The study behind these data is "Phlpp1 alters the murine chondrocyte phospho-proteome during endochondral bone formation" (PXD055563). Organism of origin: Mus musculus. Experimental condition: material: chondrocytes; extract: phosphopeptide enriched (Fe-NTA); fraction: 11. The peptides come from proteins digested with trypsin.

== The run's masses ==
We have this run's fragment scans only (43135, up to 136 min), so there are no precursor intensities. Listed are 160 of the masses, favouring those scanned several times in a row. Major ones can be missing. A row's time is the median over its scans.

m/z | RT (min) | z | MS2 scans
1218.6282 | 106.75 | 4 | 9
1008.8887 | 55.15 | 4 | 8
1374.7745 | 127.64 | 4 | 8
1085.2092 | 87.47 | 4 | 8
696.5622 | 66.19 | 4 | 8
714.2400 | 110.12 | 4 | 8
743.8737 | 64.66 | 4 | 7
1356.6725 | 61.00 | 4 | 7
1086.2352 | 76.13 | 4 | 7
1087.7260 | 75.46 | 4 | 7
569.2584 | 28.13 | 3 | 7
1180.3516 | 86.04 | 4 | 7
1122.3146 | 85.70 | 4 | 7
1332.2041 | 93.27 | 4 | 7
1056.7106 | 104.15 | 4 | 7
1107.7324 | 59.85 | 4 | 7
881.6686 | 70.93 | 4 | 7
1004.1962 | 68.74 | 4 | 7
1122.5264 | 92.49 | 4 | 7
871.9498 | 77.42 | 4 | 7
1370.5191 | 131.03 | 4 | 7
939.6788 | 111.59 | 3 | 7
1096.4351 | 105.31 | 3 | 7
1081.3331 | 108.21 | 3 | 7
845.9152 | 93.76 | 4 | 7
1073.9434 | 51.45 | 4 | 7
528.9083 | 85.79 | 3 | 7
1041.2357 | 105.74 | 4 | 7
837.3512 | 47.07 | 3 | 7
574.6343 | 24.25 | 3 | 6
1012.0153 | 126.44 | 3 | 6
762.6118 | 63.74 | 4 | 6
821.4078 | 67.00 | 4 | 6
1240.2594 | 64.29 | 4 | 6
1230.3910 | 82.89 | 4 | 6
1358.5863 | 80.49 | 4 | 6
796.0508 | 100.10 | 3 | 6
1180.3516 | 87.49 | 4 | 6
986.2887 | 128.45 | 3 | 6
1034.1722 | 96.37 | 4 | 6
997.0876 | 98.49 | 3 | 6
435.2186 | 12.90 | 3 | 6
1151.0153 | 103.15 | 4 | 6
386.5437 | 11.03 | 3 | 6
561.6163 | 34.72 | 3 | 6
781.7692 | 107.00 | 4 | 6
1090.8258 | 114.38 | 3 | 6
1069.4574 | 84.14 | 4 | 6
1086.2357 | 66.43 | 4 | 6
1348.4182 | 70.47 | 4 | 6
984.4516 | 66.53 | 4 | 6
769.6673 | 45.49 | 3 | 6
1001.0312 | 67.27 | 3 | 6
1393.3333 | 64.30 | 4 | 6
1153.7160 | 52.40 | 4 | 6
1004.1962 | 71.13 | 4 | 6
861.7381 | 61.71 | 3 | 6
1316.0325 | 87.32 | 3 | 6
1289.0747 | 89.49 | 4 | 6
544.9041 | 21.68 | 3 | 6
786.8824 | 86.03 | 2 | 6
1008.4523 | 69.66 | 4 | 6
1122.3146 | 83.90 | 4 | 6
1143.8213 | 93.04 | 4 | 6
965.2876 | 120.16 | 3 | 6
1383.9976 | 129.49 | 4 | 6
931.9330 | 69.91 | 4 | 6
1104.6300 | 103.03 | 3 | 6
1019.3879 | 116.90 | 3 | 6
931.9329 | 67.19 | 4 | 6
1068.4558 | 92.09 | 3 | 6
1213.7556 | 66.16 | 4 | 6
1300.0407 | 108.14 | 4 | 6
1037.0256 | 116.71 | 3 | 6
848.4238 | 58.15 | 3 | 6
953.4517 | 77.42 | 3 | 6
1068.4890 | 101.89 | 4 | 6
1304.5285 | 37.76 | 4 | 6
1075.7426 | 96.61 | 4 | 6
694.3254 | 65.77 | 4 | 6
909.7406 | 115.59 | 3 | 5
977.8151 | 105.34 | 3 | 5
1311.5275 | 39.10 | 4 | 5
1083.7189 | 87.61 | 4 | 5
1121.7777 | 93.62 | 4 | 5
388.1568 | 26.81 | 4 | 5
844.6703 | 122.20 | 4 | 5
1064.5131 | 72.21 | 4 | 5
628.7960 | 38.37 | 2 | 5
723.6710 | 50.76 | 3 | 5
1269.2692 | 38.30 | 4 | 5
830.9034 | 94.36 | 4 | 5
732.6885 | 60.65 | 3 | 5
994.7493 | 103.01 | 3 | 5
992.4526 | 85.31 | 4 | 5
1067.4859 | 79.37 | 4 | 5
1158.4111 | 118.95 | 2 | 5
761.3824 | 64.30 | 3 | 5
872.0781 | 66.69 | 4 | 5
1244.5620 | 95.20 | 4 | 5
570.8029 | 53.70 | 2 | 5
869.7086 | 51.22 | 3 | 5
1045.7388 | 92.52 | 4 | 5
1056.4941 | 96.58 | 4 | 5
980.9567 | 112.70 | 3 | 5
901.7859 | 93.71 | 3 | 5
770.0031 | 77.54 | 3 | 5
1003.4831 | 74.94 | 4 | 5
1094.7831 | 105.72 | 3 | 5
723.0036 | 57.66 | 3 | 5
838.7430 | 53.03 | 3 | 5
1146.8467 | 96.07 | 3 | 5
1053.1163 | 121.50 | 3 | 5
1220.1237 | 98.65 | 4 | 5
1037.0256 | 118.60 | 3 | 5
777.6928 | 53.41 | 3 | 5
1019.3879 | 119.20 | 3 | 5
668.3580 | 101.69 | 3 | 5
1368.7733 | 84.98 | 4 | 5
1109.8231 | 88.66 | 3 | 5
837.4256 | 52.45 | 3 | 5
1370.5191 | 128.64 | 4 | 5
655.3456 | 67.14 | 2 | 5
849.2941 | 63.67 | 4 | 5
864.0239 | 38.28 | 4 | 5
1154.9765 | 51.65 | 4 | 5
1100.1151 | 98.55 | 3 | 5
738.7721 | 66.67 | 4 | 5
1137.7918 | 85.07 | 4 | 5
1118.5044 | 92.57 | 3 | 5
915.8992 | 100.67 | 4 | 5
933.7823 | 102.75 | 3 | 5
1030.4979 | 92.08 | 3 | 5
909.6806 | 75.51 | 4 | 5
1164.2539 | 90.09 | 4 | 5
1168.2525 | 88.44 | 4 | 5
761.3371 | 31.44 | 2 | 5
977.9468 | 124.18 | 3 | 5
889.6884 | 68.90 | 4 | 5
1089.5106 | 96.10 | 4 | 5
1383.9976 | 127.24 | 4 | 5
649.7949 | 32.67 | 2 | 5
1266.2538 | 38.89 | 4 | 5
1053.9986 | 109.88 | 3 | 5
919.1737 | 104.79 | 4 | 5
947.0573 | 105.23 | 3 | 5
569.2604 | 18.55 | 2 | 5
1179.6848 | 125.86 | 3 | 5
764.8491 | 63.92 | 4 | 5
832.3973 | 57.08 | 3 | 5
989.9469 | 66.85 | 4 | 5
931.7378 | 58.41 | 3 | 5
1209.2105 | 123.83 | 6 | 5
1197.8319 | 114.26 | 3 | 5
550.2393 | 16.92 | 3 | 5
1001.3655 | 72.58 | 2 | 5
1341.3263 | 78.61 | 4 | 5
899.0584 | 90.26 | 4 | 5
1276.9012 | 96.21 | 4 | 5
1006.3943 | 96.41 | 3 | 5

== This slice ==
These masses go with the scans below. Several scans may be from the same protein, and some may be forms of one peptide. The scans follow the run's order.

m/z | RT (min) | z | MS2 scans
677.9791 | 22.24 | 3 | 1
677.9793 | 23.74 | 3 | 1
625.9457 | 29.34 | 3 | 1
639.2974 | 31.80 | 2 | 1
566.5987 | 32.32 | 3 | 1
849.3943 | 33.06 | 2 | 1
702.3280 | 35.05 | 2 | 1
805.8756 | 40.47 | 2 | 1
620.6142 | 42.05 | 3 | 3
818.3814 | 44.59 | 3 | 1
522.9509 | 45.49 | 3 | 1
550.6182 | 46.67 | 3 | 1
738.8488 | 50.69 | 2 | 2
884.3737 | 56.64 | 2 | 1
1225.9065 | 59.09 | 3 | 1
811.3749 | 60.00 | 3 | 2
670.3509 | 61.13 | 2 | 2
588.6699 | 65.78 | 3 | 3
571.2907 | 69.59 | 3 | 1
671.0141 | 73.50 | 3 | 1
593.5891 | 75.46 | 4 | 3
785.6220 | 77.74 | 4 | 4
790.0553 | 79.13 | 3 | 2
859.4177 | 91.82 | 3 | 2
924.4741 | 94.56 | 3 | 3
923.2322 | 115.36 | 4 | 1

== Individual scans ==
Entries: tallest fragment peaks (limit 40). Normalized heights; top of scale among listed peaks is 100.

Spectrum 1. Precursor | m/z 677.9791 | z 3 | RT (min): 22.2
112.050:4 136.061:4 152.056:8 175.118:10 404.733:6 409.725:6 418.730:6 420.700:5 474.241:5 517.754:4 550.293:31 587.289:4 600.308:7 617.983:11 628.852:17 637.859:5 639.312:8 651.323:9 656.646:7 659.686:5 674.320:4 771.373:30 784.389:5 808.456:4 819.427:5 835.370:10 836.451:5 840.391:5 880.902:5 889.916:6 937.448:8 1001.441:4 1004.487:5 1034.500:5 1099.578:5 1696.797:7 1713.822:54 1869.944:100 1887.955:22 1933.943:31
Proposed peptides:
1. (+304.21)-RNSSSPPS(+79.97)PSSM(+15.99)NQR: 0.90
Source protein: Interferon regulatory factor 2-binding protein 2 (Irf2bp2, E9Q1P8)
Identified fragments:
- 175.118: y1 +R
- 835.370: y7
- 836.451: b5
- 418.730: b5^2
- 587.289: y5-CH4SO
- 674.320: y6-CH4SO
- 771.373: y7-CH4SO
- 1001.441: y9-H3PO4
- 819.427: b5-NH3
- 409.725: b5-H2O^2
- 1099.578: b8-H3PO4
- 550.293: b8-H3PO4^2
- 808.456: a5
- 656.646: precursor-CH4SO^3

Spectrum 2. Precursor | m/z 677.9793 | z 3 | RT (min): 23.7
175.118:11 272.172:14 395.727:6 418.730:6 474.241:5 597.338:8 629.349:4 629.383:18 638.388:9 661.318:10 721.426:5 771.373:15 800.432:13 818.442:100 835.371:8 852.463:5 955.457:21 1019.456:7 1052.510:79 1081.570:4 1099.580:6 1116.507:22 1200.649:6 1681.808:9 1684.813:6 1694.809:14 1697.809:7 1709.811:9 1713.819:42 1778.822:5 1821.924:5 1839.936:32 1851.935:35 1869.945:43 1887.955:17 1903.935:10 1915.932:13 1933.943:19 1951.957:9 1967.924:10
Proposed peptides:
1. (+304.21)-RNSSS(+79.97)PPSPSSM(+15.99)NQR: 0.70
2. (+304.21)-RNSS(+79.97)SPPSPSSM(+15.99)NQR: 0.15
3. (+304.21)-RNS(+79.97)SSPPSPSSM(+15.99)NQR: 0.05
Source protein: Interferon regulatory factor 2-binding protein 2 (Irf2bp2, E9Q1P8)
Identified fragments for the leading candidate:
- 175.118: y1 +R
- 835.371: y7
- 1019.456: y9 +PS
- 1116.507: y10 +P
- 771.373: y7-CH4SO
- 955.457: y9-CH4SO
- 1052.510: y10-CH4SO
- 818.442: b5-H3PO4
- 1099.580: b8-H3PO4

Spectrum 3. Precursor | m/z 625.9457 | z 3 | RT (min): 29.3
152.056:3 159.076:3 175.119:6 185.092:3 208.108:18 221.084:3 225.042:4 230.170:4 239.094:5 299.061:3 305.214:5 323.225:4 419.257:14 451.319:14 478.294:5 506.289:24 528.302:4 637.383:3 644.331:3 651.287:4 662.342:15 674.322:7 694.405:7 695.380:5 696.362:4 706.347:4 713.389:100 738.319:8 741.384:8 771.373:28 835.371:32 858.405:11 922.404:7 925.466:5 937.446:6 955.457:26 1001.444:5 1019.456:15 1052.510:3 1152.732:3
Proposed peptides:
1. (+304.21)-NSSS(+79.97)PPSPSSM(+15.99)NQR: 0.75
2. (+304.21)-NSS(+79.97)SPPSPSSM(+15.99)NQR: 0.25
Source protein: Interferon regulatory factor 2-binding protein 2 (Irf2bp2, E9Q1P8)
Identified fragments for the leading candidate:
- 175.119: y1 +R
- 651.287: y5
- 738.319: y6 +S
- 835.371: y7 +P
- 922.404: y8 +S
- 1019.456: y9 +P
- 419.257: b1 +(+304.21)-N
- 506.289: b2 +S
- 674.322: y6-CH4SO
- 771.373: y7-CH4SO
- 858.405: y8-CH4SO
- 955.457: y9-CH4SO
- 1001.444: y9-H2O
- 1052.510: y10-CH4SO
- 662.342: b4-H3PO4
- 478.294: a2
- 305.214: whole tag

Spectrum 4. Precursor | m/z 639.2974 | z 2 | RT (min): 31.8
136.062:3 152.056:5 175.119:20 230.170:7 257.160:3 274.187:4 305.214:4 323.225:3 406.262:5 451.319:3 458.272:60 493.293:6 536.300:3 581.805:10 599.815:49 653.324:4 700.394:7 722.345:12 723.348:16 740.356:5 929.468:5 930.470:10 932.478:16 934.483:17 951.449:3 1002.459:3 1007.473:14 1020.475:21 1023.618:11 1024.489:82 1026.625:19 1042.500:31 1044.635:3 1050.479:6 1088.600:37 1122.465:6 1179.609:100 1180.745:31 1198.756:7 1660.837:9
Proposed peptides:
1. (+304.21)-TSC(+57.02)S(+79.97)PSVR: 0.95
Source protein: Msx2-interacting protein (Spen, Q62504)
Identified fragments:
- 175.119: y1 +R
- 274.187: y2 +V
- 458.272: y4 +PS
- 406.262: b1 +(+304.21)-T
- 493.293: b2 +S
- 653.324: b3 +C(+57.02)
- 257.160: y2-NH3
- 722.345: b4-H3PO4
- 305.214: whole tag

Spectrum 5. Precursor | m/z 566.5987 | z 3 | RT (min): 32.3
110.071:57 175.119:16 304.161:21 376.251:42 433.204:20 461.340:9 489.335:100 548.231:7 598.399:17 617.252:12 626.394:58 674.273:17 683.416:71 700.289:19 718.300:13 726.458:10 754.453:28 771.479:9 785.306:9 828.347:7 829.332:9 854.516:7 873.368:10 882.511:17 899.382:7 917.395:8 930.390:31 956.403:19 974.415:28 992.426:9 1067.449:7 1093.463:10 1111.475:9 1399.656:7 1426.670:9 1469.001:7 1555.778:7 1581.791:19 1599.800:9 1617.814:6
Proposed peptides:
1. (+304.21)-ALHGAQTS(+79.97)DEER: 0.95
Source protein: SRA stem-loop-interacting RNA-binding protein, mitochondrial (Slirp, Q9D8T7)
Identified fragments:
- 175.119: y1 +R
- 304.161: y2 +E
- 433.204: y3 +E
- 548.231: y4 +D
- 376.251: b1 +(+304.21)-A
- 489.335: b2 +L
- 626.394: b3 +H
- 683.416: b4 +G
- 754.453: b5 +A
- 882.511: b6 +Q
- 617.252: y5-H3PO4
- 718.300: y6-H3PO4
- 917.395: y8-H3PO4
- 974.415: y9-H3PO4
- 1111.475: y10-H3PO4
- 461.340: a2
- 598.399: a3
- 726.458: a5
- 854.516: a6
- 110.071: imm H

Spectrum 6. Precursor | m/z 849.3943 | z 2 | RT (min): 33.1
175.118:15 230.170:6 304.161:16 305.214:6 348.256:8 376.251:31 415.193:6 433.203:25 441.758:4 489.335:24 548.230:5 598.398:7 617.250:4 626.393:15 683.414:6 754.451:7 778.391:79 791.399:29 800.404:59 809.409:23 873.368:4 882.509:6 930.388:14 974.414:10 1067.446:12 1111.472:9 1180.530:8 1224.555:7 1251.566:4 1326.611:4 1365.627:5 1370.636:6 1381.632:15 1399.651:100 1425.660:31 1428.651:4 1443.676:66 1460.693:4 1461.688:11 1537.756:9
The same neutral mass as scan 5, in a different charge state. Shared peaks include scan 5's b3, b4, b5, b6, y1, y2, y3 and y4.
Proposed peptides:
1. (+304.21)-ALHGAQTS(+79.97)DEER: 0.95
Source protein: SRA stem-loop-interacting RNA-binding protein, mitochondrial (Slirp, Q9D8T7)
Identified fragments:
- 175.118: y1 +R
- 304.161: y2 +E
- 433.203: y3 +E
- 548.230: y4 +D
- 376.251: b1 +(+304.21)-A
- 489.335: b2 +L
- 626.393: b3 +H
- 683.414: b4 +G
- 754.451: b5 +A
- 882.509: b6 +Q
- 441.758: b6^2
- 415.193: y3-H2O
- 617.250: y5-H3PO4
- 974.414: y9-H3PO4
- 1111.472: y10-H3PO4
- 1224.555: y11-H3PO4
- 348.256: a1
- 598.398: a3
- 800.404: precursor-H3PO4^2
- 305.214: whole tag

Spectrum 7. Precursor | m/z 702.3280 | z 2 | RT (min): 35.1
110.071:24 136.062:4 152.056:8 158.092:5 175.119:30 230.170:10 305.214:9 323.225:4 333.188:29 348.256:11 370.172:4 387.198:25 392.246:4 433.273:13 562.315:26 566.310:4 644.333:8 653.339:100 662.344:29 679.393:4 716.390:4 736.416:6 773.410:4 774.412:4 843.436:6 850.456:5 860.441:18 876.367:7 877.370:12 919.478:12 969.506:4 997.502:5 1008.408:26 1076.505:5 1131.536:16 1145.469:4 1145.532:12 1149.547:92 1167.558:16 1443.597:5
Proposed peptides:
1. (+304.21)-SSSLGNS(+79.97)PDR: 0.99
Source protein: Alpha-tubulin N-acetyltransferase 1 (Atat1, Q8K341)
Identified fragments:
- 175.119: y1 +R
- 387.198: y3 +PD
- 392.246: b1 +(+304.21)-S
- 566.310: b3 +SS
- 679.393: b4 +L
- 736.416: b5 +G
- 850.456: b6 +N
- 158.092: y1-NH3
- 370.172: y3-NH3
- 919.478: b7-H3PO4
- 653.339: precursor-H3PO4^2
- 305.214: whole tag

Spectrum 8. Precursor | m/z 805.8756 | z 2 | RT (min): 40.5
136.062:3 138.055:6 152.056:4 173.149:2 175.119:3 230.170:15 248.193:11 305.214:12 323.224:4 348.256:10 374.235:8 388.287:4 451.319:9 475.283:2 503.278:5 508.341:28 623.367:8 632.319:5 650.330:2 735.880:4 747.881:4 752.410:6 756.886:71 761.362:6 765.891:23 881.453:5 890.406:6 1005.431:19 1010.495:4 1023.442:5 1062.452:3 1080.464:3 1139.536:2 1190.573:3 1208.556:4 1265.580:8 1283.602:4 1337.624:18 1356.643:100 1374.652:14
Proposed peptides:
1. (+304.21)-S(+79.97)EEEEDGK(+304.21): 0.99
Source protein: DNA topoisomerase 1 (Top1, Q04750)
Identified fragments:
- 451.319: y1 +K(+304.21)
- 508.341: y2 +G
- 623.367: y3 +D
- 752.410: y4 +E
- 881.453: y5 +E
- 1010.495: y6 +E
- 1139.536: y7 +E
- 503.278: b2-H3PO4
- 632.319: b3-H3PO4
- 761.362: b4-H3PO4
- 890.406: b5-H3PO4
- 1005.431: b6-H3PO4
- 1062.452: b7-H3PO4
- 756.886: precursor-H3PO4^2
- 305.214: whole tag

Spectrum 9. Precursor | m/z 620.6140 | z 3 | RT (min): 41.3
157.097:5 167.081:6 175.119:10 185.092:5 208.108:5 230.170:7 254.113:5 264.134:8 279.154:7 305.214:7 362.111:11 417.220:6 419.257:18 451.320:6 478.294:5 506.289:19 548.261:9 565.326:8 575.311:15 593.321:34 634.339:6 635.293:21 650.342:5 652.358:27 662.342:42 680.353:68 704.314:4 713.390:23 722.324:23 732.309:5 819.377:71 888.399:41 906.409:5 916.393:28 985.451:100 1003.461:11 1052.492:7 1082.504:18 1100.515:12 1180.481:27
Proposed peptides:
1. (+304.21)-NSSSPPS(+79.97)PSSMNQR: 0.75
2. (+304.21)-NSSS(+79.97)PPSPSSMNQR: 0.25
Source protein: Interferon regulatory factor 2-binding protein 2 (Irf2bp2, E9Q1P8)
Identified fragments for the leading candidate:
- 175.119: y1 +R
- 417.220: y3 +NQ
- 548.261: y4 +M
- 635.293: y5 +S
- 722.324: y6 +S
- 819.377: y7 +P
- 1180.481: y10 +PPS(+79.97)
- 419.257: b1 +(+304.21)-N
- 506.289: b2 +S
- 593.321: b3 +S
- 680.353: b4 +S
- 704.314: y6-H2O
- 888.399: y8-H3PO4
- 985.451: y9-H3PO4
- 1082.504: y10-H3PO4
- 575.311: b3-H2O
- 662.342: b4-H2O
- 478.294: a2
- 565.326: a3
- 652.358: a4
- 157.097: int(SP-CO)
- 167.081: int(SP-H2O)
- 185.092: int(SP)
- 362.111: int(PPS(+79.97))
- 305.214: whole tag

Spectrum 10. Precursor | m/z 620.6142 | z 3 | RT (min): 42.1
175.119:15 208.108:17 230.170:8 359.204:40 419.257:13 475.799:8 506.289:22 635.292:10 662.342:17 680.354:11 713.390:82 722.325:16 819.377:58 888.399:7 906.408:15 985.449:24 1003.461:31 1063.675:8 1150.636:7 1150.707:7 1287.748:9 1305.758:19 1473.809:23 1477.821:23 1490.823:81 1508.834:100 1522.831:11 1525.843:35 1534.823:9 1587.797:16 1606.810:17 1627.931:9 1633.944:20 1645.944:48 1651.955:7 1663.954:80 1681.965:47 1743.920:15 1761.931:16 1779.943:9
Proposed peptides:
1. (+304.21)-NSSS(+79.97)PPSPSSMNQR: 0.75
2. (+304.21)-NSS(+79.97)SPPSPSSMNQR: 0.20
Source protein: Interferon regulatory factor 2-binding protein 2 (Irf2bp2, E9Q1P8)
Identified fragments for the leading candidate:
- 175.119: y1 +R
- 635.292: y5
- 722.325: y6 +S
- 819.377: y7 +P
- 906.408: y8 +S
- 1003.461: y9 +P
- 419.257: b1 +(+304.21)-N
- 506.289: b2 +S
- 888.399: y8-H2O
- 985.449: y9-H2O
- 662.342: b4-H3PO4

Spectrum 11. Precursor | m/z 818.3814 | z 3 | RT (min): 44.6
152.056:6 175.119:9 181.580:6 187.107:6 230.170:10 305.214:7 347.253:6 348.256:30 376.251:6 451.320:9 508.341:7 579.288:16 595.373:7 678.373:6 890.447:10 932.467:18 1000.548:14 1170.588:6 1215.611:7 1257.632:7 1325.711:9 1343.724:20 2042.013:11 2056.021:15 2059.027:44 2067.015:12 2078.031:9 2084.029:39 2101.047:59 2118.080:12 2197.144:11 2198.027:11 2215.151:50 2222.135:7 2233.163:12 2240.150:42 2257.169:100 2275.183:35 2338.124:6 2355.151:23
Proposed peptides:
1. (+304.21)-AASSGPRS(+79.97)PLDQRS(+79.97)PYGSR: 0.85
Source protein: Chromodomain-helicase-DNA-binding protein 1 (Chd1, P40201)
Identified fragments:
- 175.119: y1 +R
- 579.288: y5
- 376.251: b1 +(+304.21)-A
- 678.373: b5
- 932.467: y8-H3PO4
- 1257.632: y11-H3PO4
- 1000.548: b8-H3PO4
- 1325.711: b11-H3PO4
- 348.256: a1
- 305.214: whole tag

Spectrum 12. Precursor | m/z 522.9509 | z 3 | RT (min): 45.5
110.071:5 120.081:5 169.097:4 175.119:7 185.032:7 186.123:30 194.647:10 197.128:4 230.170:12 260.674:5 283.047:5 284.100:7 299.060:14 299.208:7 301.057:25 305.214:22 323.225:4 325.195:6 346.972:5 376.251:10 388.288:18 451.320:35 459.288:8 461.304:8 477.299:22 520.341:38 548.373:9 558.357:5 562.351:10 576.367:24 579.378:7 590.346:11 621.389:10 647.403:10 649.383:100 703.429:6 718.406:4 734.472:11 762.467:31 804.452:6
Proposed peptides:
1. (+304.21)-ATVAS(+79.97)SSQK(+304.21): 0.45
2. (+304.21)-ATVASS(+79.97)SQK(+304.21): 0.35
3. (+304.21)-ATVASSS(+79.97)QK(+304.21): 0.20
Source protein: Septin-9 (Septin9, Q80UG5)
Identified fragments for the leading candidate:
- 451.320: y1 +K(+304.21)
- 579.378: y2 +Q
- 376.251: b1 +(+304.21)-A
- 477.299: b2 +T
- 576.367: b3 +V
- 647.403: b4 +A
- 562.351: y2-NH3
- 649.383: y3-NH3
- 325.195: y3-NH3^2
- 459.288: b2-H2O
- 558.357: b3-H2O
- 548.373: a3
- 305.214: whole tag

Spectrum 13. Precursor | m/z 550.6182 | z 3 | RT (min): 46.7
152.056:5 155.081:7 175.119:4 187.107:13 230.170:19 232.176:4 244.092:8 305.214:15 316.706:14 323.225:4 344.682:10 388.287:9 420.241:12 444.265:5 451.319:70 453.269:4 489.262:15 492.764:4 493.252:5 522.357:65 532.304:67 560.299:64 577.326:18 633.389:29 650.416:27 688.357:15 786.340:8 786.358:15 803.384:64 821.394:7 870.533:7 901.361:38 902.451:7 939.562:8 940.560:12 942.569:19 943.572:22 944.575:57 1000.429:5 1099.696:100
Proposed peptides:
1. (+304.21)-DS(+79.97)AQDVQAK(+304.21): 0.99
Source protein: Protein flightless-1 homolog (Flii, Q9JJ28)
Identified fragments:
- 451.319: y1 +K(+304.21)
- 522.357: y2 +A
- 650.416: y3 +Q
- 532.304: y7^2
- 420.241: b1 +(+304.21)-D
- 786.340: b4 +S(+79.97)AQ
- 901.361: b5 +D
- 1000.429: b6 +V
- 633.389: y3-NH3
- 489.262: b2-H3PO4
- 560.299: b3-H3PO4
- 688.357: b4-H3PO4
- 803.384: b5-H3PO4
- 902.451: b6-H3PO4
- 244.092: int(QD)
- 305.214: whole tag

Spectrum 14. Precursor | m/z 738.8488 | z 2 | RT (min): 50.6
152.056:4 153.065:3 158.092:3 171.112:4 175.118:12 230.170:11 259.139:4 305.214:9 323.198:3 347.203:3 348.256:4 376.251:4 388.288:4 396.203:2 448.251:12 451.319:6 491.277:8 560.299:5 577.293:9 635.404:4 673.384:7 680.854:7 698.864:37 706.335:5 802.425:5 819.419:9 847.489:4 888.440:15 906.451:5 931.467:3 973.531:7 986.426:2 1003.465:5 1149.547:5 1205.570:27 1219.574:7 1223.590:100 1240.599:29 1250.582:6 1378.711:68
Proposed peptides:
1. (+304.21)-ADS(+79.97)IEETATR: 0.99
Source protein: A-kinase anchor protein 13 (Akap13, E9Q394)
Identified fragments:
- 175.118: y1 +R
- 347.203: y3 +AT
- 448.251: y4 +T
- 577.293: y5 +E
- 706.335: y6 +E
- 819.419: y7 +I
- 376.251: b1 +(+304.21)-A
- 491.277: b2 +D
- 158.092: y1-NH3
- 259.139: y2-NH3
- 888.440: y8-H3PO4
- 1003.465: y9-H3PO4
- 560.299: b3-H3PO4
- 673.384: b4-H3PO4
- 802.425: b5-H3PO4
- 931.467: b6-H3PO4
- 348.256: a1
- 305.214: whole tag

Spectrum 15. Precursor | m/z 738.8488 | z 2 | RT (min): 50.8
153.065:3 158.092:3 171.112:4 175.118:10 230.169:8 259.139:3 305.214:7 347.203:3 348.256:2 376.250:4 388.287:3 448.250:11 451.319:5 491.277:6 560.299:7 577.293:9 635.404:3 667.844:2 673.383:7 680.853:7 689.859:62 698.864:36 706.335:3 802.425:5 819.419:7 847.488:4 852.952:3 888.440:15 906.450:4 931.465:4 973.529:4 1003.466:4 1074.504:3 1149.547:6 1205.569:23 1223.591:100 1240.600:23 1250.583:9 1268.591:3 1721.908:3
Same precursor as scan 14 and at about the same time. The peaks in common include scan 14's b1, b2, y1, y3, y4, y5, y6 and y7.
Proposed peptides:
1. (+304.21)-ADS(+79.97)IEETATR: 0.99
Source protein: A-kinase anchor protein 13 (Akap13, E9Q394)
Identified fragments:
- 175.118: y1 +R
- 347.203: y3 +AT
- 448.250: y4 +T
- 577.293: y5 +E
- 706.335: y6 +E
- 819.419: y7 +I
- 376.250: b1 +(+304.21)-A
- 491.277: b2 +D
- 158.092: y1-NH3
- 259.139: y2-NH3
- 888.440: y8-H3PO4
- 1003.466: y9-H3PO4
- 560.299: b3-H3PO4
- 673.383: b4-H3PO4
- 802.425: b5-H3PO4
- 931.465: b6-H3PO4
- 348.256: a1
- 689.859: precursor-H3PO4^2
- 305.214: whole tag

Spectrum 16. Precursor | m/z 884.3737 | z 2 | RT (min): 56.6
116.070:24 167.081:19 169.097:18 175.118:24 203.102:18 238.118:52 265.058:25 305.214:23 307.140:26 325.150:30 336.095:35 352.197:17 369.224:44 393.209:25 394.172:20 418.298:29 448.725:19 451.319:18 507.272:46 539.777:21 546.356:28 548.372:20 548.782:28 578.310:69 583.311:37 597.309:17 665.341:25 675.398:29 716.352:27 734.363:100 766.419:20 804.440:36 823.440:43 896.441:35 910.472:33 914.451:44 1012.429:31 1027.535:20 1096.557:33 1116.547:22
Proposed peptides:
1. (+304.21)-SDASS(+79.97)PTIS(+79.97)PASSP: 0.65
2. (+304.21)-SDASS(+79.97)PTISPAS(+79.97)SP: 0.10
3. (+304.21)-SDASS(+79.97)PTISPASS(+79.97)P: 0.05
4. (+304.21)-SDASS(+79.97)PT(+79.97)ISPASSP: 0.05
Source protein: Krueppel-like factor 13 (Klf13, Q9JJZ6)
Identified fragments for the leading candidate:
- 116.070: y1 +P
- 203.102: y2 +S
- 507.272: b2 +(+304.21)-SD
- 578.310: b3 +A
- 665.341: b4 +S
- 734.363: b5-H3PO4
- 1012.429: b7-H2O
- 336.095: int(S(+79.97)PA)
- 305.214: whole tag

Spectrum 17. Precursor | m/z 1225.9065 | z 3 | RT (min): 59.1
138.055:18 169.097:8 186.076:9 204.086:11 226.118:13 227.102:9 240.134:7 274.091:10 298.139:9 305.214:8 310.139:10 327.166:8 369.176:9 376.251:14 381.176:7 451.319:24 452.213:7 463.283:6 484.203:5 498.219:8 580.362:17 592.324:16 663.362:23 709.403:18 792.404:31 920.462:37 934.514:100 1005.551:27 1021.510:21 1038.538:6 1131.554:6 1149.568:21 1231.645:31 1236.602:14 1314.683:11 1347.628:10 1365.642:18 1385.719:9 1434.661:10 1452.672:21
Proposed peptides:
1. (+304.21)-ASEAEQTQSESPAAEEATAAT(+79.97)PEAPQEEK(+304.21): 0.98
Source protein: Msx2-interacting protein (Spen, Q62504)
Identified fragments:
- 451.319: y1 +K(+304.21)
- 580.362: y2 +E
- 709.403: y3 +E
- 934.514: y5 +PQ
- 1005.551: y6 +A
- 1231.645: y8 +PE
- 376.251: b1 +(+304.21)-A
- 463.283: b2 +S
- 592.324: b3 +E
- 663.362: b4 +A
- 792.404: b5 +E
- 920.462: b6 +Q
- 1021.510: b7 +T
- 1149.568: b8 +Q
- 1236.602: b9 +S
- 1365.642: b10 +E
- 1452.672: b11 +S
- 1314.683: y9-H3PO4
- 1385.719: y10-H3PO4
- 1131.554: b8-H2O
- 1347.628: b10-H2O
- 1434.661: b11-H2O
- 169.097: int(PA)
- 226.118: int(PQ)
- 227.102: int(PE)
- 240.134: int(PAA)
- 298.139: int(PEA)
- 327.166: int(SPAA)
- 369.176: int(PAAE)
- 484.203: int(PQEE)
- 498.219: int(PAAEE)
- 305.214: whole tag

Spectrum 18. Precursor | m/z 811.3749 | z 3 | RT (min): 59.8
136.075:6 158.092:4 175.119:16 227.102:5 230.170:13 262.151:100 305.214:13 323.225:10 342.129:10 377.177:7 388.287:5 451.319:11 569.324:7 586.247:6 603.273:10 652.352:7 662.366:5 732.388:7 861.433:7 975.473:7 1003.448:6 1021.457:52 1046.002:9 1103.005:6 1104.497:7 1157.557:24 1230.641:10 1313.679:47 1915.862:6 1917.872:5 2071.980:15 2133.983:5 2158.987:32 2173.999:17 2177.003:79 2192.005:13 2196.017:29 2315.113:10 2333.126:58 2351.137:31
Proposed peptides:
1. (+304.21)-TYYENVRT(+79.97)PGTYPEDSR: 0.99
Source protein: Msx2-interacting protein (Spen, Q62504)
Identified fragments:
- 175.119: y1 +R
- 262.151: y2 +S
- 377.177: y3 +D
- 603.273: y5 +PE
- 1021.457: y9
- 569.324: b2 +(+304.21)-TY
- 732.388: b3 +Y
- 861.433: b4 +E
- 975.473: b5 +N
- 1230.641: b7 +VR
- 158.092: y1-NH3
- 586.247: y5-NH3
- 1003.448: y9-H2O
- 1104.497: y10-H3PO4
- 1313.679: b8-H3PO4
- 227.102: int(PE)
- 342.129: int(PED)
- 136.075: imm Y
- 305.214: whole tag

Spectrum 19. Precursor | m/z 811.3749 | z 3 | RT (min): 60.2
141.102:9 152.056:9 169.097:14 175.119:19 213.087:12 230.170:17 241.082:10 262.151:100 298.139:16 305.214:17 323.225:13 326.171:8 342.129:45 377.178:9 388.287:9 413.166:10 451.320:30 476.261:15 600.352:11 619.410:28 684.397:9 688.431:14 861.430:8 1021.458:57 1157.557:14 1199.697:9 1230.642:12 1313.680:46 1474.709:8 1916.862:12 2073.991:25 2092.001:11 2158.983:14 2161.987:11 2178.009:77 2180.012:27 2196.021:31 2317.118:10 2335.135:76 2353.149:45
Same precursor as scan 18 and at about the same time. Shared peaks include scan 18's b4, b7, y1, y2, y3 and y9.
Proposed peptides:
1. (+304.21)-TYYENVRT(+79.97)PGTYPEDSR: 0.90
Source protein: Msx2-interacting protein (Spen, Q62504)
Identified fragments:
- 175.119: y1 +R
- 262.151: y2 +S
- 377.178: y3 +D
- 1021.458: y9
- 861.430: b4
- 1230.642: b7 +NVR
- 1313.680: b8-H3PO4
- 342.129: int(PED)
- 305.214: whole tag

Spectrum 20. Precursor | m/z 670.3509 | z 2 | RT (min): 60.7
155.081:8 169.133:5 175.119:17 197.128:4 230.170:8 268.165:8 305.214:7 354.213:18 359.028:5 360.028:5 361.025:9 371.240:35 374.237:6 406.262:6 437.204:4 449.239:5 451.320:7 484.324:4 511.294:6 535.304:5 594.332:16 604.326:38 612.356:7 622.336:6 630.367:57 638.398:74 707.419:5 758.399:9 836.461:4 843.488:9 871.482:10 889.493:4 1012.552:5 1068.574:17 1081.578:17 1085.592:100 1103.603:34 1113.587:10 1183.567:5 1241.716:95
Proposed peptides:
1. (+304.21)-TES(+79.97)PGIPVR: 0.99
Source protein: Zinc finger protein 362 (Zfp362, B1ASA5)
Identified fragments:
- 175.119: y1 +R
- 371.240: y3 +PV
- 484.324: y4 +I
- 638.398: y6 +PG
- 406.262: b1 +(+304.21)-T
- 535.304: b2 +E
- 354.213: y3-NH3
- 707.419: y7-H3PO4
- 836.461: y8-H3PO4
- 604.326: b3-H3PO4
- 758.399: b5-H3PO4
- 871.482: b6-H3PO4
- 268.165: int(PGI)
- 305.214: whole tag

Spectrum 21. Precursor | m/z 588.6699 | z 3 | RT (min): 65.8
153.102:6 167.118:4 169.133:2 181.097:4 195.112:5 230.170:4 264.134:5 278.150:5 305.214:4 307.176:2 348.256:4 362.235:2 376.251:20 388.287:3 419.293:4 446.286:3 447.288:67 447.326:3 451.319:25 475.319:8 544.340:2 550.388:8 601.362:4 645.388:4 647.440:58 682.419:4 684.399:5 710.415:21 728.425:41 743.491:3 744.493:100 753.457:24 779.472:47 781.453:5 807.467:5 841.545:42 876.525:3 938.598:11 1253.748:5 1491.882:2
Proposed peptides:
1. (+304.21)-AAPTT(+79.97)PPPPVK(+304.21): 0.98
Source protein: NCK-interacting protein with SH3 domain (Nckipsd, Q9ESJ4)
Identified fragments:
- 451.319: y1 +K(+304.21)
- 550.388: y2 +V
- 647.440: y3 +P
- 744.493: y4 +P
- 841.545: y5 +P
- 938.598: y6 +P
- 376.251: b1 +(+304.21)-A
- 447.288: b2 +A
- 544.340: b3 +P
- 645.388: b4 +T
- 728.425: b5-H3PO4
- 348.256: a1
- 419.293: a2
- 167.118: int(PP-CO)
- 195.112: int(PP)
- 305.214: whole tag

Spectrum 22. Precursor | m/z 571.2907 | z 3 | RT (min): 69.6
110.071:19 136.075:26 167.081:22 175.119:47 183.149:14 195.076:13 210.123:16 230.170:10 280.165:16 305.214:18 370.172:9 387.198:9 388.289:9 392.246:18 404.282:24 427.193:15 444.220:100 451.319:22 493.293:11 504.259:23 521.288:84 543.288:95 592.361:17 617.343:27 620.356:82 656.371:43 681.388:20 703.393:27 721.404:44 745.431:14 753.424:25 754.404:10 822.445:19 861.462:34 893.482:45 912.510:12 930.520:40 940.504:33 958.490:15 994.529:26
Proposed peptides:
1. (+304.21)-SEVTAS(+79.97)PLVGPDR: 0.99
Source protein: Serine/threonine-protein kinase MARK1 (Mark1, Q8VHJ5)
Identified fragments:
- 175.119: y1 +R
- 387.198: y3 +PD
- 444.220: y4 +G
- 543.288: y5 +V
- 656.371: y6 +L
- 753.424: y7 +P
- 392.246: b1 +(+304.21)-S
- 521.288: b2 +E
- 620.356: b3 +V
- 721.404: b4 +T
- 370.172: y3-NH3
- 427.193: y4-NH3
- 822.445: y8-H3PO4
- 893.482: y9-H3PO4
- 994.529: y10-H3PO4
- 703.393: b4-H2O
- 861.462: b6-H3PO4
- 493.293: a2
- 592.361: a3
- 305.214: whole tag

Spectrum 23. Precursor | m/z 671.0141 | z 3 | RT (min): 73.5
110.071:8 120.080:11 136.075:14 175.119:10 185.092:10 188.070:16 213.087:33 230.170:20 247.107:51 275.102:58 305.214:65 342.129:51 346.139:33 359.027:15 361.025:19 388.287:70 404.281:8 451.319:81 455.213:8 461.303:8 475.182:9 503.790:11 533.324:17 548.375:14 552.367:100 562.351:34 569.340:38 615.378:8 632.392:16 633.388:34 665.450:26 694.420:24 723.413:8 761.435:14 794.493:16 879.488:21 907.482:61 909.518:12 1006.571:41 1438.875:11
Proposed peptides:
1. (+42.01)-S(+79.97)YAEK(+304.21)PDEITK(+304.21): 0.99
Source protein: Glucose-induced degradation protein 8 homolog (Gid8, Q9D7M1)
Identified fragments:
- 451.319: y1 +K(+304.21)
- 552.367: y2 +T
- 665.450: y3 +I
- 794.493: y4 +E
- 909.518: y5 +D
- 1006.571: y6 +P
- 503.790: y6^2
- 1438.875: y7 +K(+304.21)
- 275.102: b2-H3PO4
- 346.139: b3-H3PO4
- 475.182: b4-H3PO4
- 907.482: b5-H3PO4
- 185.092: int(PD-CO)
- 213.087: int(PD)
- 342.129: int(PDE)
- 455.213: int(PDEI)
- 562.351: int(EK(+304.21))
- 615.378: int(AEK(+304.21)-H2O)
- 633.388: int(AEK(+304.21))
- 136.075: imm Y
- 305.214: whole tag

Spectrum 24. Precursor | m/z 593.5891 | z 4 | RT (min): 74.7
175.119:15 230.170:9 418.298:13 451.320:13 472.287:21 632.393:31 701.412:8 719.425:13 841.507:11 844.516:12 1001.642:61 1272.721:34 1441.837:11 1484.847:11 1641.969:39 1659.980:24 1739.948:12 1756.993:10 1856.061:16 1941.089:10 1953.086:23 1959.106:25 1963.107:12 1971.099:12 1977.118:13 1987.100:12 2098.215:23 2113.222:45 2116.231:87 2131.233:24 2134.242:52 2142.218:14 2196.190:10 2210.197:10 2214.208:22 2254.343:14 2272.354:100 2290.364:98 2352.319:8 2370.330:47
Proposed peptides:
1. (+304.21)-LVDSLSQRS(+79.97)PK(+304.21)PSLR: 0.85
2. (+304.21)-LVDSLS(+79.97)QRSPK(+304.21)PSLR: 0.15
Source protein: Septin-9 (Septin9, Q80UG5)
Identified fragments for the leading candidate:
- 175.119: y1 +R
- 472.287: y4 +PSL
- 1001.642: y6 +PK(+304.21)
- 1739.948: y12
- 418.298: b1 +(+304.21)-L
- 632.393: b3 +VD
- 719.425: b4 +S
- 1641.969: y12-H3PO4
- 1756.993: y13-H3PO4
- 1856.061: y14-H3PO4
- 701.412: b4-H2O
- 1272.721: b9-H3PO4

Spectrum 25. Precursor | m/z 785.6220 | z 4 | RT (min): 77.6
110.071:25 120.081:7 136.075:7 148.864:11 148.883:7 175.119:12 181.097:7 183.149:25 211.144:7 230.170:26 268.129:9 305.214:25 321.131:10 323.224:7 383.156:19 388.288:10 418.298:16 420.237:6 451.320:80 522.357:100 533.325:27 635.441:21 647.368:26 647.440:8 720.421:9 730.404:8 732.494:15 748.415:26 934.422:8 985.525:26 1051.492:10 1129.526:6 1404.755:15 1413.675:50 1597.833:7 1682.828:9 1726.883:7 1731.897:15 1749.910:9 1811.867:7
Proposed peptides:
1. (+304.21)-LDNTPAS(+79.97)PPRSPTEPS(+79.97)DT(+79.97)PIAK(+304.21): 0.35
2. (+304.21)-LDNTPAS(+79.97)PPRS(+79.97)PTEPSDT(+79.97)PIAK(+304.21): 0.15
3. (+304.21)-LDNTPASPPRS(+79.97)PTEPS(+79.97)DT(+79.97)PIAK(+304.21): 0.10
4. (+304.21)-LDNTPAS(+79.97)PPRS(+79.97)PTEPS(+79.97)DTPIAK(+304.21): 0.10
Source protein: Transforming acidic coiled-coil-containing protein 2 (Tacc2, Q9JJG0), if the peptide is right
Identified fragments for the leading candidate:
- 451.320: y1 +K(+304.21)
- 522.357: y2 +A
- 635.441: y3 +I
- 732.494: y4 +P
- 418.298: b1 +(+304.21)-L
- 533.325: b2 +D
- 647.368: b3 +N
- 748.415: b4 +T
- 730.404: b4-H2O
- 985.525: b7-H3PO4
- 1749.910: b14-H3PO4
- 720.421: a4
- 183.149: int(PI-CO)
- 211.144: int(PI)
- 305.214: whole tag

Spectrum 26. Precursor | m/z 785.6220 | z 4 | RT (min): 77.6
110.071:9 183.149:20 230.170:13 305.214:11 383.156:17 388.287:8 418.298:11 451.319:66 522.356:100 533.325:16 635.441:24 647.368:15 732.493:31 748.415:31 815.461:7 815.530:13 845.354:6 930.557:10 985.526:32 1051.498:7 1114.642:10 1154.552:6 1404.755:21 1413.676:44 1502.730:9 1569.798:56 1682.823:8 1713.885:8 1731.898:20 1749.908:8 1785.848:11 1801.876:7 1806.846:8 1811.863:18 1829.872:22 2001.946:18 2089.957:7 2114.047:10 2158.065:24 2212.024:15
Proposed peptides:
1. (+304.21)-LDNTPAS(+79.97)PPRS(+79.97)PTEPSDT(+79.97)PIAK(+304.21): 0.90
2. (+304.21)-LDNTPAS(+79.97)PPRSPT(+79.97)EPSDT(+79.97)PIAK(+304.21): 0.05
Source protein: Transforming acidic coiled-coil-containing protein 2 (Tacc2, Q9JJG0)
Identified fragments for the leading candidate:
- 451.319: y1 +K(+304.21)
- 522.356: y2 +A
- 635.441: y3 +I
- 732.493: y4 +P
- 418.298: b1 +(+304.21)-L
- 533.325: b2 +D
- 647.368: b3 +N
- 748.415: b4 +T
- 815.530: y5-H3PO4
- 930.557: y6-H3PO4
- 1114.642: y8-H3PO4
- 985.526: b7-H3PO4
- 1502.730: b11-H3PO4
- 1829.872: b14-H3PO4
- 305.214: whole tag

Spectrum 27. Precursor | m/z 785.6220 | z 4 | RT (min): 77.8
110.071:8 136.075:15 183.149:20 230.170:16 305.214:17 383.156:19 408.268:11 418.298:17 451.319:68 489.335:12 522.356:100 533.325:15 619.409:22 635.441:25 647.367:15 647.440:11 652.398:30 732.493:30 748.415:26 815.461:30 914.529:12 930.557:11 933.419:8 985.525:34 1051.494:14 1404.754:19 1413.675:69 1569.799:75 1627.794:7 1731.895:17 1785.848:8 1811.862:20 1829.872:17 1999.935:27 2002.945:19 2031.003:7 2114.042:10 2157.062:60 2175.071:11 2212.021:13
Same precursor as scan 26 and at about the same time. Recurring here: that scan's b1, b2, b3, b4, y1, y2, y3 and y4.
Proposed peptides:
1. (+304.21)-LDNTPAS(+79.97)PPRS(+79.97)PTEPSDT(+79.97)PIAK(+304.21): 0.65
2. (+304.21)-LDNTPAS(+79.97)PPRSPT(+79.97)EPSDT(+79.97)PIAK(+304.21): 0.15
3. (+304.21)-LDNTPAS(+79.97)PPRSPTEPS(+79.97)DT(+79.97)PIAK(+304.21): 0.05
Source protein: Transforming acidic coiled-coil-containing protein 2 (Tacc2, Q9JJG0)
Identified fragments for the leading candidate:
- 451.319: y1 +K(+304.21)
- 522.356: y2 +A
- 635.441: y3 +I
- 732.493: y4 +P
- 418.298: b1 +(+304.21)-L
- 533.325: b2 +D
- 647.367: b3 +N
- 748.415: b4 +T
- 408.268: y5-H3PO4^2
- 930.557: y6-H3PO4
- 985.525: b7-H3PO4
- 1829.872: b14-H3PO4
- 305.214: whole tag

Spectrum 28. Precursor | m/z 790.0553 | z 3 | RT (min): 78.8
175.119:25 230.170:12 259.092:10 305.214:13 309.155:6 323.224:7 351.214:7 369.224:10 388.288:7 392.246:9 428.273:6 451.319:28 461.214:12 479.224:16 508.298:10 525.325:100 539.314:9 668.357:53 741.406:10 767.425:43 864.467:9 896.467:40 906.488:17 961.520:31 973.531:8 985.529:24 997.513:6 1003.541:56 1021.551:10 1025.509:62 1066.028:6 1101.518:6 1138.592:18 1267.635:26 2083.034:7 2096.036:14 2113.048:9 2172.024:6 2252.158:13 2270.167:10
Proposed peptides:
1. (+304.21)-SFEVEEIEPPNST(+79.97)PPRR: 0.75
2. (+304.21)-SFEVEEIEPPNS(+79.97)TPPRR: 0.25
Source protein: Septin-9 (Septin9, Q80UG5)
Identified fragments for the leading candidate:
- 175.119: y1 +R
- 428.273: y3 +PR
- 525.325: y4 +P
- 1101.518: y9
- 392.246: b1 +(+304.21)-S
- 539.314: b2 +F
- 668.357: b3 +E
- 767.425: b4 +V
- 896.467: b5 +E
- 1025.509: b6 +E
- 1138.592: b7 +I
- 1267.635: b8 +E
- 508.298: y4-NH3
- 906.488: y8-H3PO4
- 1003.541: y9-H3PO4
- 997.513: a6
- 259.092: int(EE)
- 309.155: int(PPN)
- 351.214: int(PPR)
- 305.214: whole tag

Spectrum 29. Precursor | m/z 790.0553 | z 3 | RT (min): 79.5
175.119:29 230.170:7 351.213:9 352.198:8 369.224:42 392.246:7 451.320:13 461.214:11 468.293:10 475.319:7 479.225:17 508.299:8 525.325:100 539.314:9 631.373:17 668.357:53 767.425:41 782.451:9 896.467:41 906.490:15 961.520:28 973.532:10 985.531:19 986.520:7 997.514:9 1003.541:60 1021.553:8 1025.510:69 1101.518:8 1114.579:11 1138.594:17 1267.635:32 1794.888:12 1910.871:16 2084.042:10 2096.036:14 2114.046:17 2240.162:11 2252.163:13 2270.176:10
Proposed peptides:
1. (+304.21)-SFEVEEIEPPNST(+79.97)PPRR: 0.75
2. (+304.21)-SFEVEEIEPPNS(+79.97)TPPRR: 0.25
Source protein: Septin-9 (Septin9, Q80UG5)
Identified fragments for the leading candidate:
- 175.119: y1 +R
- 525.325: y4 +PPR
- 1101.518: y9
- 392.246: b1 +(+304.21)-S
- 539.314: b2 +F
- 668.357: b3 +E
- 767.425: b4 +V
- 896.467: b5 +E
- 1025.510: b6 +E
- 1138.594: b7 +I
- 1267.635: b8 +E
- 508.299: y4-NH3
- 906.490: y8-H3PO4
- 1003.541: y9-H3PO4
- 997.514: a6
- 351.213: int(PPR)

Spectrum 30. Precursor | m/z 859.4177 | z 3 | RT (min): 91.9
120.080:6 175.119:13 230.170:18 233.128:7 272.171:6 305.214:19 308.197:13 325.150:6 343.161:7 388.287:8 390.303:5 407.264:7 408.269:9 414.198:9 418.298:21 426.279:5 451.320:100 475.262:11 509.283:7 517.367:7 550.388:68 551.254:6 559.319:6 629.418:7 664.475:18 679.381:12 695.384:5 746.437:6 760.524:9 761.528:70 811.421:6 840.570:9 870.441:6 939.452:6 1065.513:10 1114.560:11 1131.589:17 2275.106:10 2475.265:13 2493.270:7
Proposed peptides:
1. (+304.21)-AVETS(+79.97)DDDLIPFGDRPTVSR picked at isotope +2: 0.30
2. (+304.21)-AVET(+79.97)SDDDLIPFGDRPTVSR picked at isotope +2: 0.30
Source protein: Roquin-1 (Rc3h1, Q4VGL6), if the peptide is right
Identified fragments for the leading candidate:
- 175.119: y1 +R
- 559.319: y5
- 1131.589: y10
- 679.381: y12^2 +LI
- 870.441: y8-NH3
- 1114.560: y10-NH3
- 120.080: imm F
- 305.214: whole tag

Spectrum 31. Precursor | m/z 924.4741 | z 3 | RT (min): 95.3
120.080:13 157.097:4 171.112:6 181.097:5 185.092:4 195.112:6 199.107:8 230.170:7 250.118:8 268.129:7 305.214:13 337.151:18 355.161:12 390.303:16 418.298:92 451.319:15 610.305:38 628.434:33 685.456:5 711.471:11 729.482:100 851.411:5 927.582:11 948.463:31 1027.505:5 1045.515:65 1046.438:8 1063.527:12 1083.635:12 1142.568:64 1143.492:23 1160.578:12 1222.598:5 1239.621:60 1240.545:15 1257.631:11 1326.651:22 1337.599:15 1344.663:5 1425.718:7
Proposed peptides:
1. (+304.21)-IPITPTSSFVSPPPPTAS(+79.97)PHSNR: 0.95
2. (+304.21)-IPITPTSSFVSPPPPT(+79.97)ASPHSNR: 0.05
Source protein: Interferon regulatory factor 2-binding protein 2 (Irf2bp2, E9Q1P8)
Identified fragments for the leading candidate:
- 610.305: y5
- 1046.438: y9
- 1143.492: y10 +P
- 1240.545: y11 +P
- 1337.599: y12 +P
- 418.298: b1 +(+304.21)-I
- 628.434: b3 +PI
- 729.482: b4 +T
- 927.582: b6 +PT
- 851.411: y8-H3PO4
- 948.463: y9-H3PO4
- 1045.515: y10-H3PO4
- 1142.568: y11-H3PO4
- 1239.621: y12-H3PO4
- 1326.651: y13-H3PO4
- 1425.718: y14-H3PO4
- 711.471: b4-H2O
- 1083.635: b8-H2O
- 390.303: a1
- 157.097: int(SP-CO)
- 171.112: int(TP-CO)
- 181.097: int(TP-H2O)
- 185.092: int(SP)
- 195.112: int(PP)
- 199.107: int(TP)
- 120.080: imm F
- 305.214: whole tag

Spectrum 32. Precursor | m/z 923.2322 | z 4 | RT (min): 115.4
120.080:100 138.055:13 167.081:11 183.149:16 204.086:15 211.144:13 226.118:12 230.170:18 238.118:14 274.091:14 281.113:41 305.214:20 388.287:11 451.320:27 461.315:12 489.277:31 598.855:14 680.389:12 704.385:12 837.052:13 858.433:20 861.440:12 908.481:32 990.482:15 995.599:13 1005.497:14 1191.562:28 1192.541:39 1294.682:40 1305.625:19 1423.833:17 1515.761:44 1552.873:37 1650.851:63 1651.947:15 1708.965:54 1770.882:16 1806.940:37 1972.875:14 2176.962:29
Proposed peptides:
1. (+304.21)-RPLSAS(+79.97)LGQLNEVGLPSAPILSDESAVDLSNR: 0.55
2. (+304.21)-RPLS(+79.97)ASLGQLNEVGLPSAPILSDESAVDLSNR: 0.35
Source protein: Roquin-1 (Rc3h1, Q4VGL6)
Identified fragments for the leading candidate:
- 489.277: y4
- 861.440: y8
- 990.482: y9 +E
- 1192.541: y11 +SD
- 1305.625: y12 +L
- 1515.761: y14 +PI
- 1770.882: y17 +PSA
- 461.315: b1 +(+304.21)-R
- 1294.682: b9
- 704.385: b10^2 +L
- 1650.851: b12 +NE
- 1806.940: b14 +VG
- 598.855: b9-H3PO4^2
- 1423.833: b11-H3PO4
- 1552.873: b12-H3PO4
- 1651.947: b13-H3PO4
- 1708.965: b14-H3PO4
- 183.149: int(PL-CO)
- 211.144: int(PL)
- 305.214: whole tag

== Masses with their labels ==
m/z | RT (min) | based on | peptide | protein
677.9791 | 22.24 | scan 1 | (+304.21)-RNSSSPPS(+79.97)PSSM(+15.99)NQR | Irf2bp2
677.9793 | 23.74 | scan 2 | (+304.21)-RNSSS(+79.97)PPSPSSM(+15.99)NQR (site uncertain) | Irf2bp2
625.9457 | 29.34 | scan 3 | (+304.21)-NSSS(+79.97)PPSPSSM(+15.99)NQR (site uncertain) | Irf2bp2
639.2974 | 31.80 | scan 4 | (+304.21)-TSC(+57.02)S(+79.97)PSVR | Spen
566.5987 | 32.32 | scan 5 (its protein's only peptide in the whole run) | (+304.21)-ALHGAQTS(+79.97)DEER | Slirp (rests on one peptide)
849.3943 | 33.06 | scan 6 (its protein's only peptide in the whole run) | (+304.21)-ALHGAQTS(+79.97)DEER | Slirp (rests on one peptide)
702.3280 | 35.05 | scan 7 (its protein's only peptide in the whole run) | (+304.21)-SSSLGNS(+79.97)PDR | Atat1 (rests on one peptide)
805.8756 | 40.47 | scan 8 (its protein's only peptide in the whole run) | (+304.21)-S(+79.97)EEEEDGK(+304.21) | Top1 (rests on one peptide)
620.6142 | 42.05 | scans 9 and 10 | (+304.21)-NSSS(+79.97)PPSPSSMNQR (site uncertain) | Irf2bp2
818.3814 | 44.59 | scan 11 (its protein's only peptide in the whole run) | (+304.21)-AASSGPRS(+79.97)PLDQRS(+79.97)PYGSR | Chd1 (rests on one peptide)
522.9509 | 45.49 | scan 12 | (+304.21)-ATVAS(+79.97)SSQK(+304.21) (site uncertain) | Septin9
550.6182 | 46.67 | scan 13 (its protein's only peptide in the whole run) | (+304.21)-DS(+79.97)AQDVQAK(+304.21) | Flii (rests on one peptide)
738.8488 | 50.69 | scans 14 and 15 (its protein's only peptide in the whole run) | (+304.21)-ADS(+79.97)IEETATR | Akap13 (rests on one peptide)
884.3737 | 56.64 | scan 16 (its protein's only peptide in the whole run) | (+304.21)-SDASS(+79.97)PTIS(+79.97)PASSP (site uncertain) | Klf13 (rests on one peptide)
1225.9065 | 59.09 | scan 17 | (+304.21)-ASEAEQTQSESPAAEEATAAT(+79.97)PEAPQEEK(+304.21) | Spen
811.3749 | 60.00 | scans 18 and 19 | (+304.21)-TYYENVRT(+79.97)PGTYPEDSR | Spen
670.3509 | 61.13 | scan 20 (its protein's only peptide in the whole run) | (+304.21)-TES(+79.97)PGIPVR | Zfp362 (rests on one peptide)
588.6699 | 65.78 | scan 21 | (+304.21)-AAPTT(+79.97)PPPPVK(+304.21) | Nckipsd
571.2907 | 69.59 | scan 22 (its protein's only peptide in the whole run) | (+304.21)-SEVTAS(+79.97)PLVGPDR | Mark1 (rests on one peptide)
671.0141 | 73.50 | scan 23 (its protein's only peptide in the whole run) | (+42.01)-S(+79.97)YAEK(+304.21)PDEITK(+304.21) | Gid8 (rests on one peptide)
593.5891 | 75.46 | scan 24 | (+304.21)-LVDSLSQRS(+79.97)PK(+304.21)PSLR (site uncertain) | Septin9
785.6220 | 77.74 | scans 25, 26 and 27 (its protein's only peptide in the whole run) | (+304.21)-LDNTPAS(+79.97)PPRS(+79.97)PTEPSDT(+79.97)PIAK(+304.21) (site uncertain) | Tacc2 (rests on one peptide)
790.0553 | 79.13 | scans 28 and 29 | (+304.21)-SFEVEEIEPPNST(+79.97)PPRR (site uncertain) | Septin9
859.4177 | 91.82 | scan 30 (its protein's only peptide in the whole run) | (+304.21)-AVETS(+79.97)DDDLIPFGDRPTVSR picked at isotope +2 (only a guess) | Rc3h1, if the peptide is right (rests on one peptide)
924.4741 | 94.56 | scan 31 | (+304.21)-IPITPTSSFVSPPPPTAS(+79.97)PHSNR (site uncertain) | Irf2bp2
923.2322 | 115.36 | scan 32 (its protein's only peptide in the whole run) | (+304.21)-RPLSAS(+79.97)LGQLNEVGLPSAPILSDESAVDLSNR (site uncertain) | Rc3h1 (rests on one peptide)

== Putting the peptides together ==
- Scans 1, 2, 3, 9, 10 and 31: 3 peptides of Interferon regulatory factor 2-binding protein 2 (Irf2bp2, E9Q1P8). These scans cover residues 372-394 and 436-450 of its 570 residues.
- Scans 4, 17, 18 and 19: 3 peptides of Msx2-interacting protein (Spen, Q62504). These scans cover residues 655-671, 1273-1280 and 2356-2384 of its 3644 residues.
- Scans 12, 24, 28 and 29: 3 peptides of Septin-9 (Septin9, Q80UG5). These scans cover residues 30-46, 54-62 and 77-91 of its 583 residues.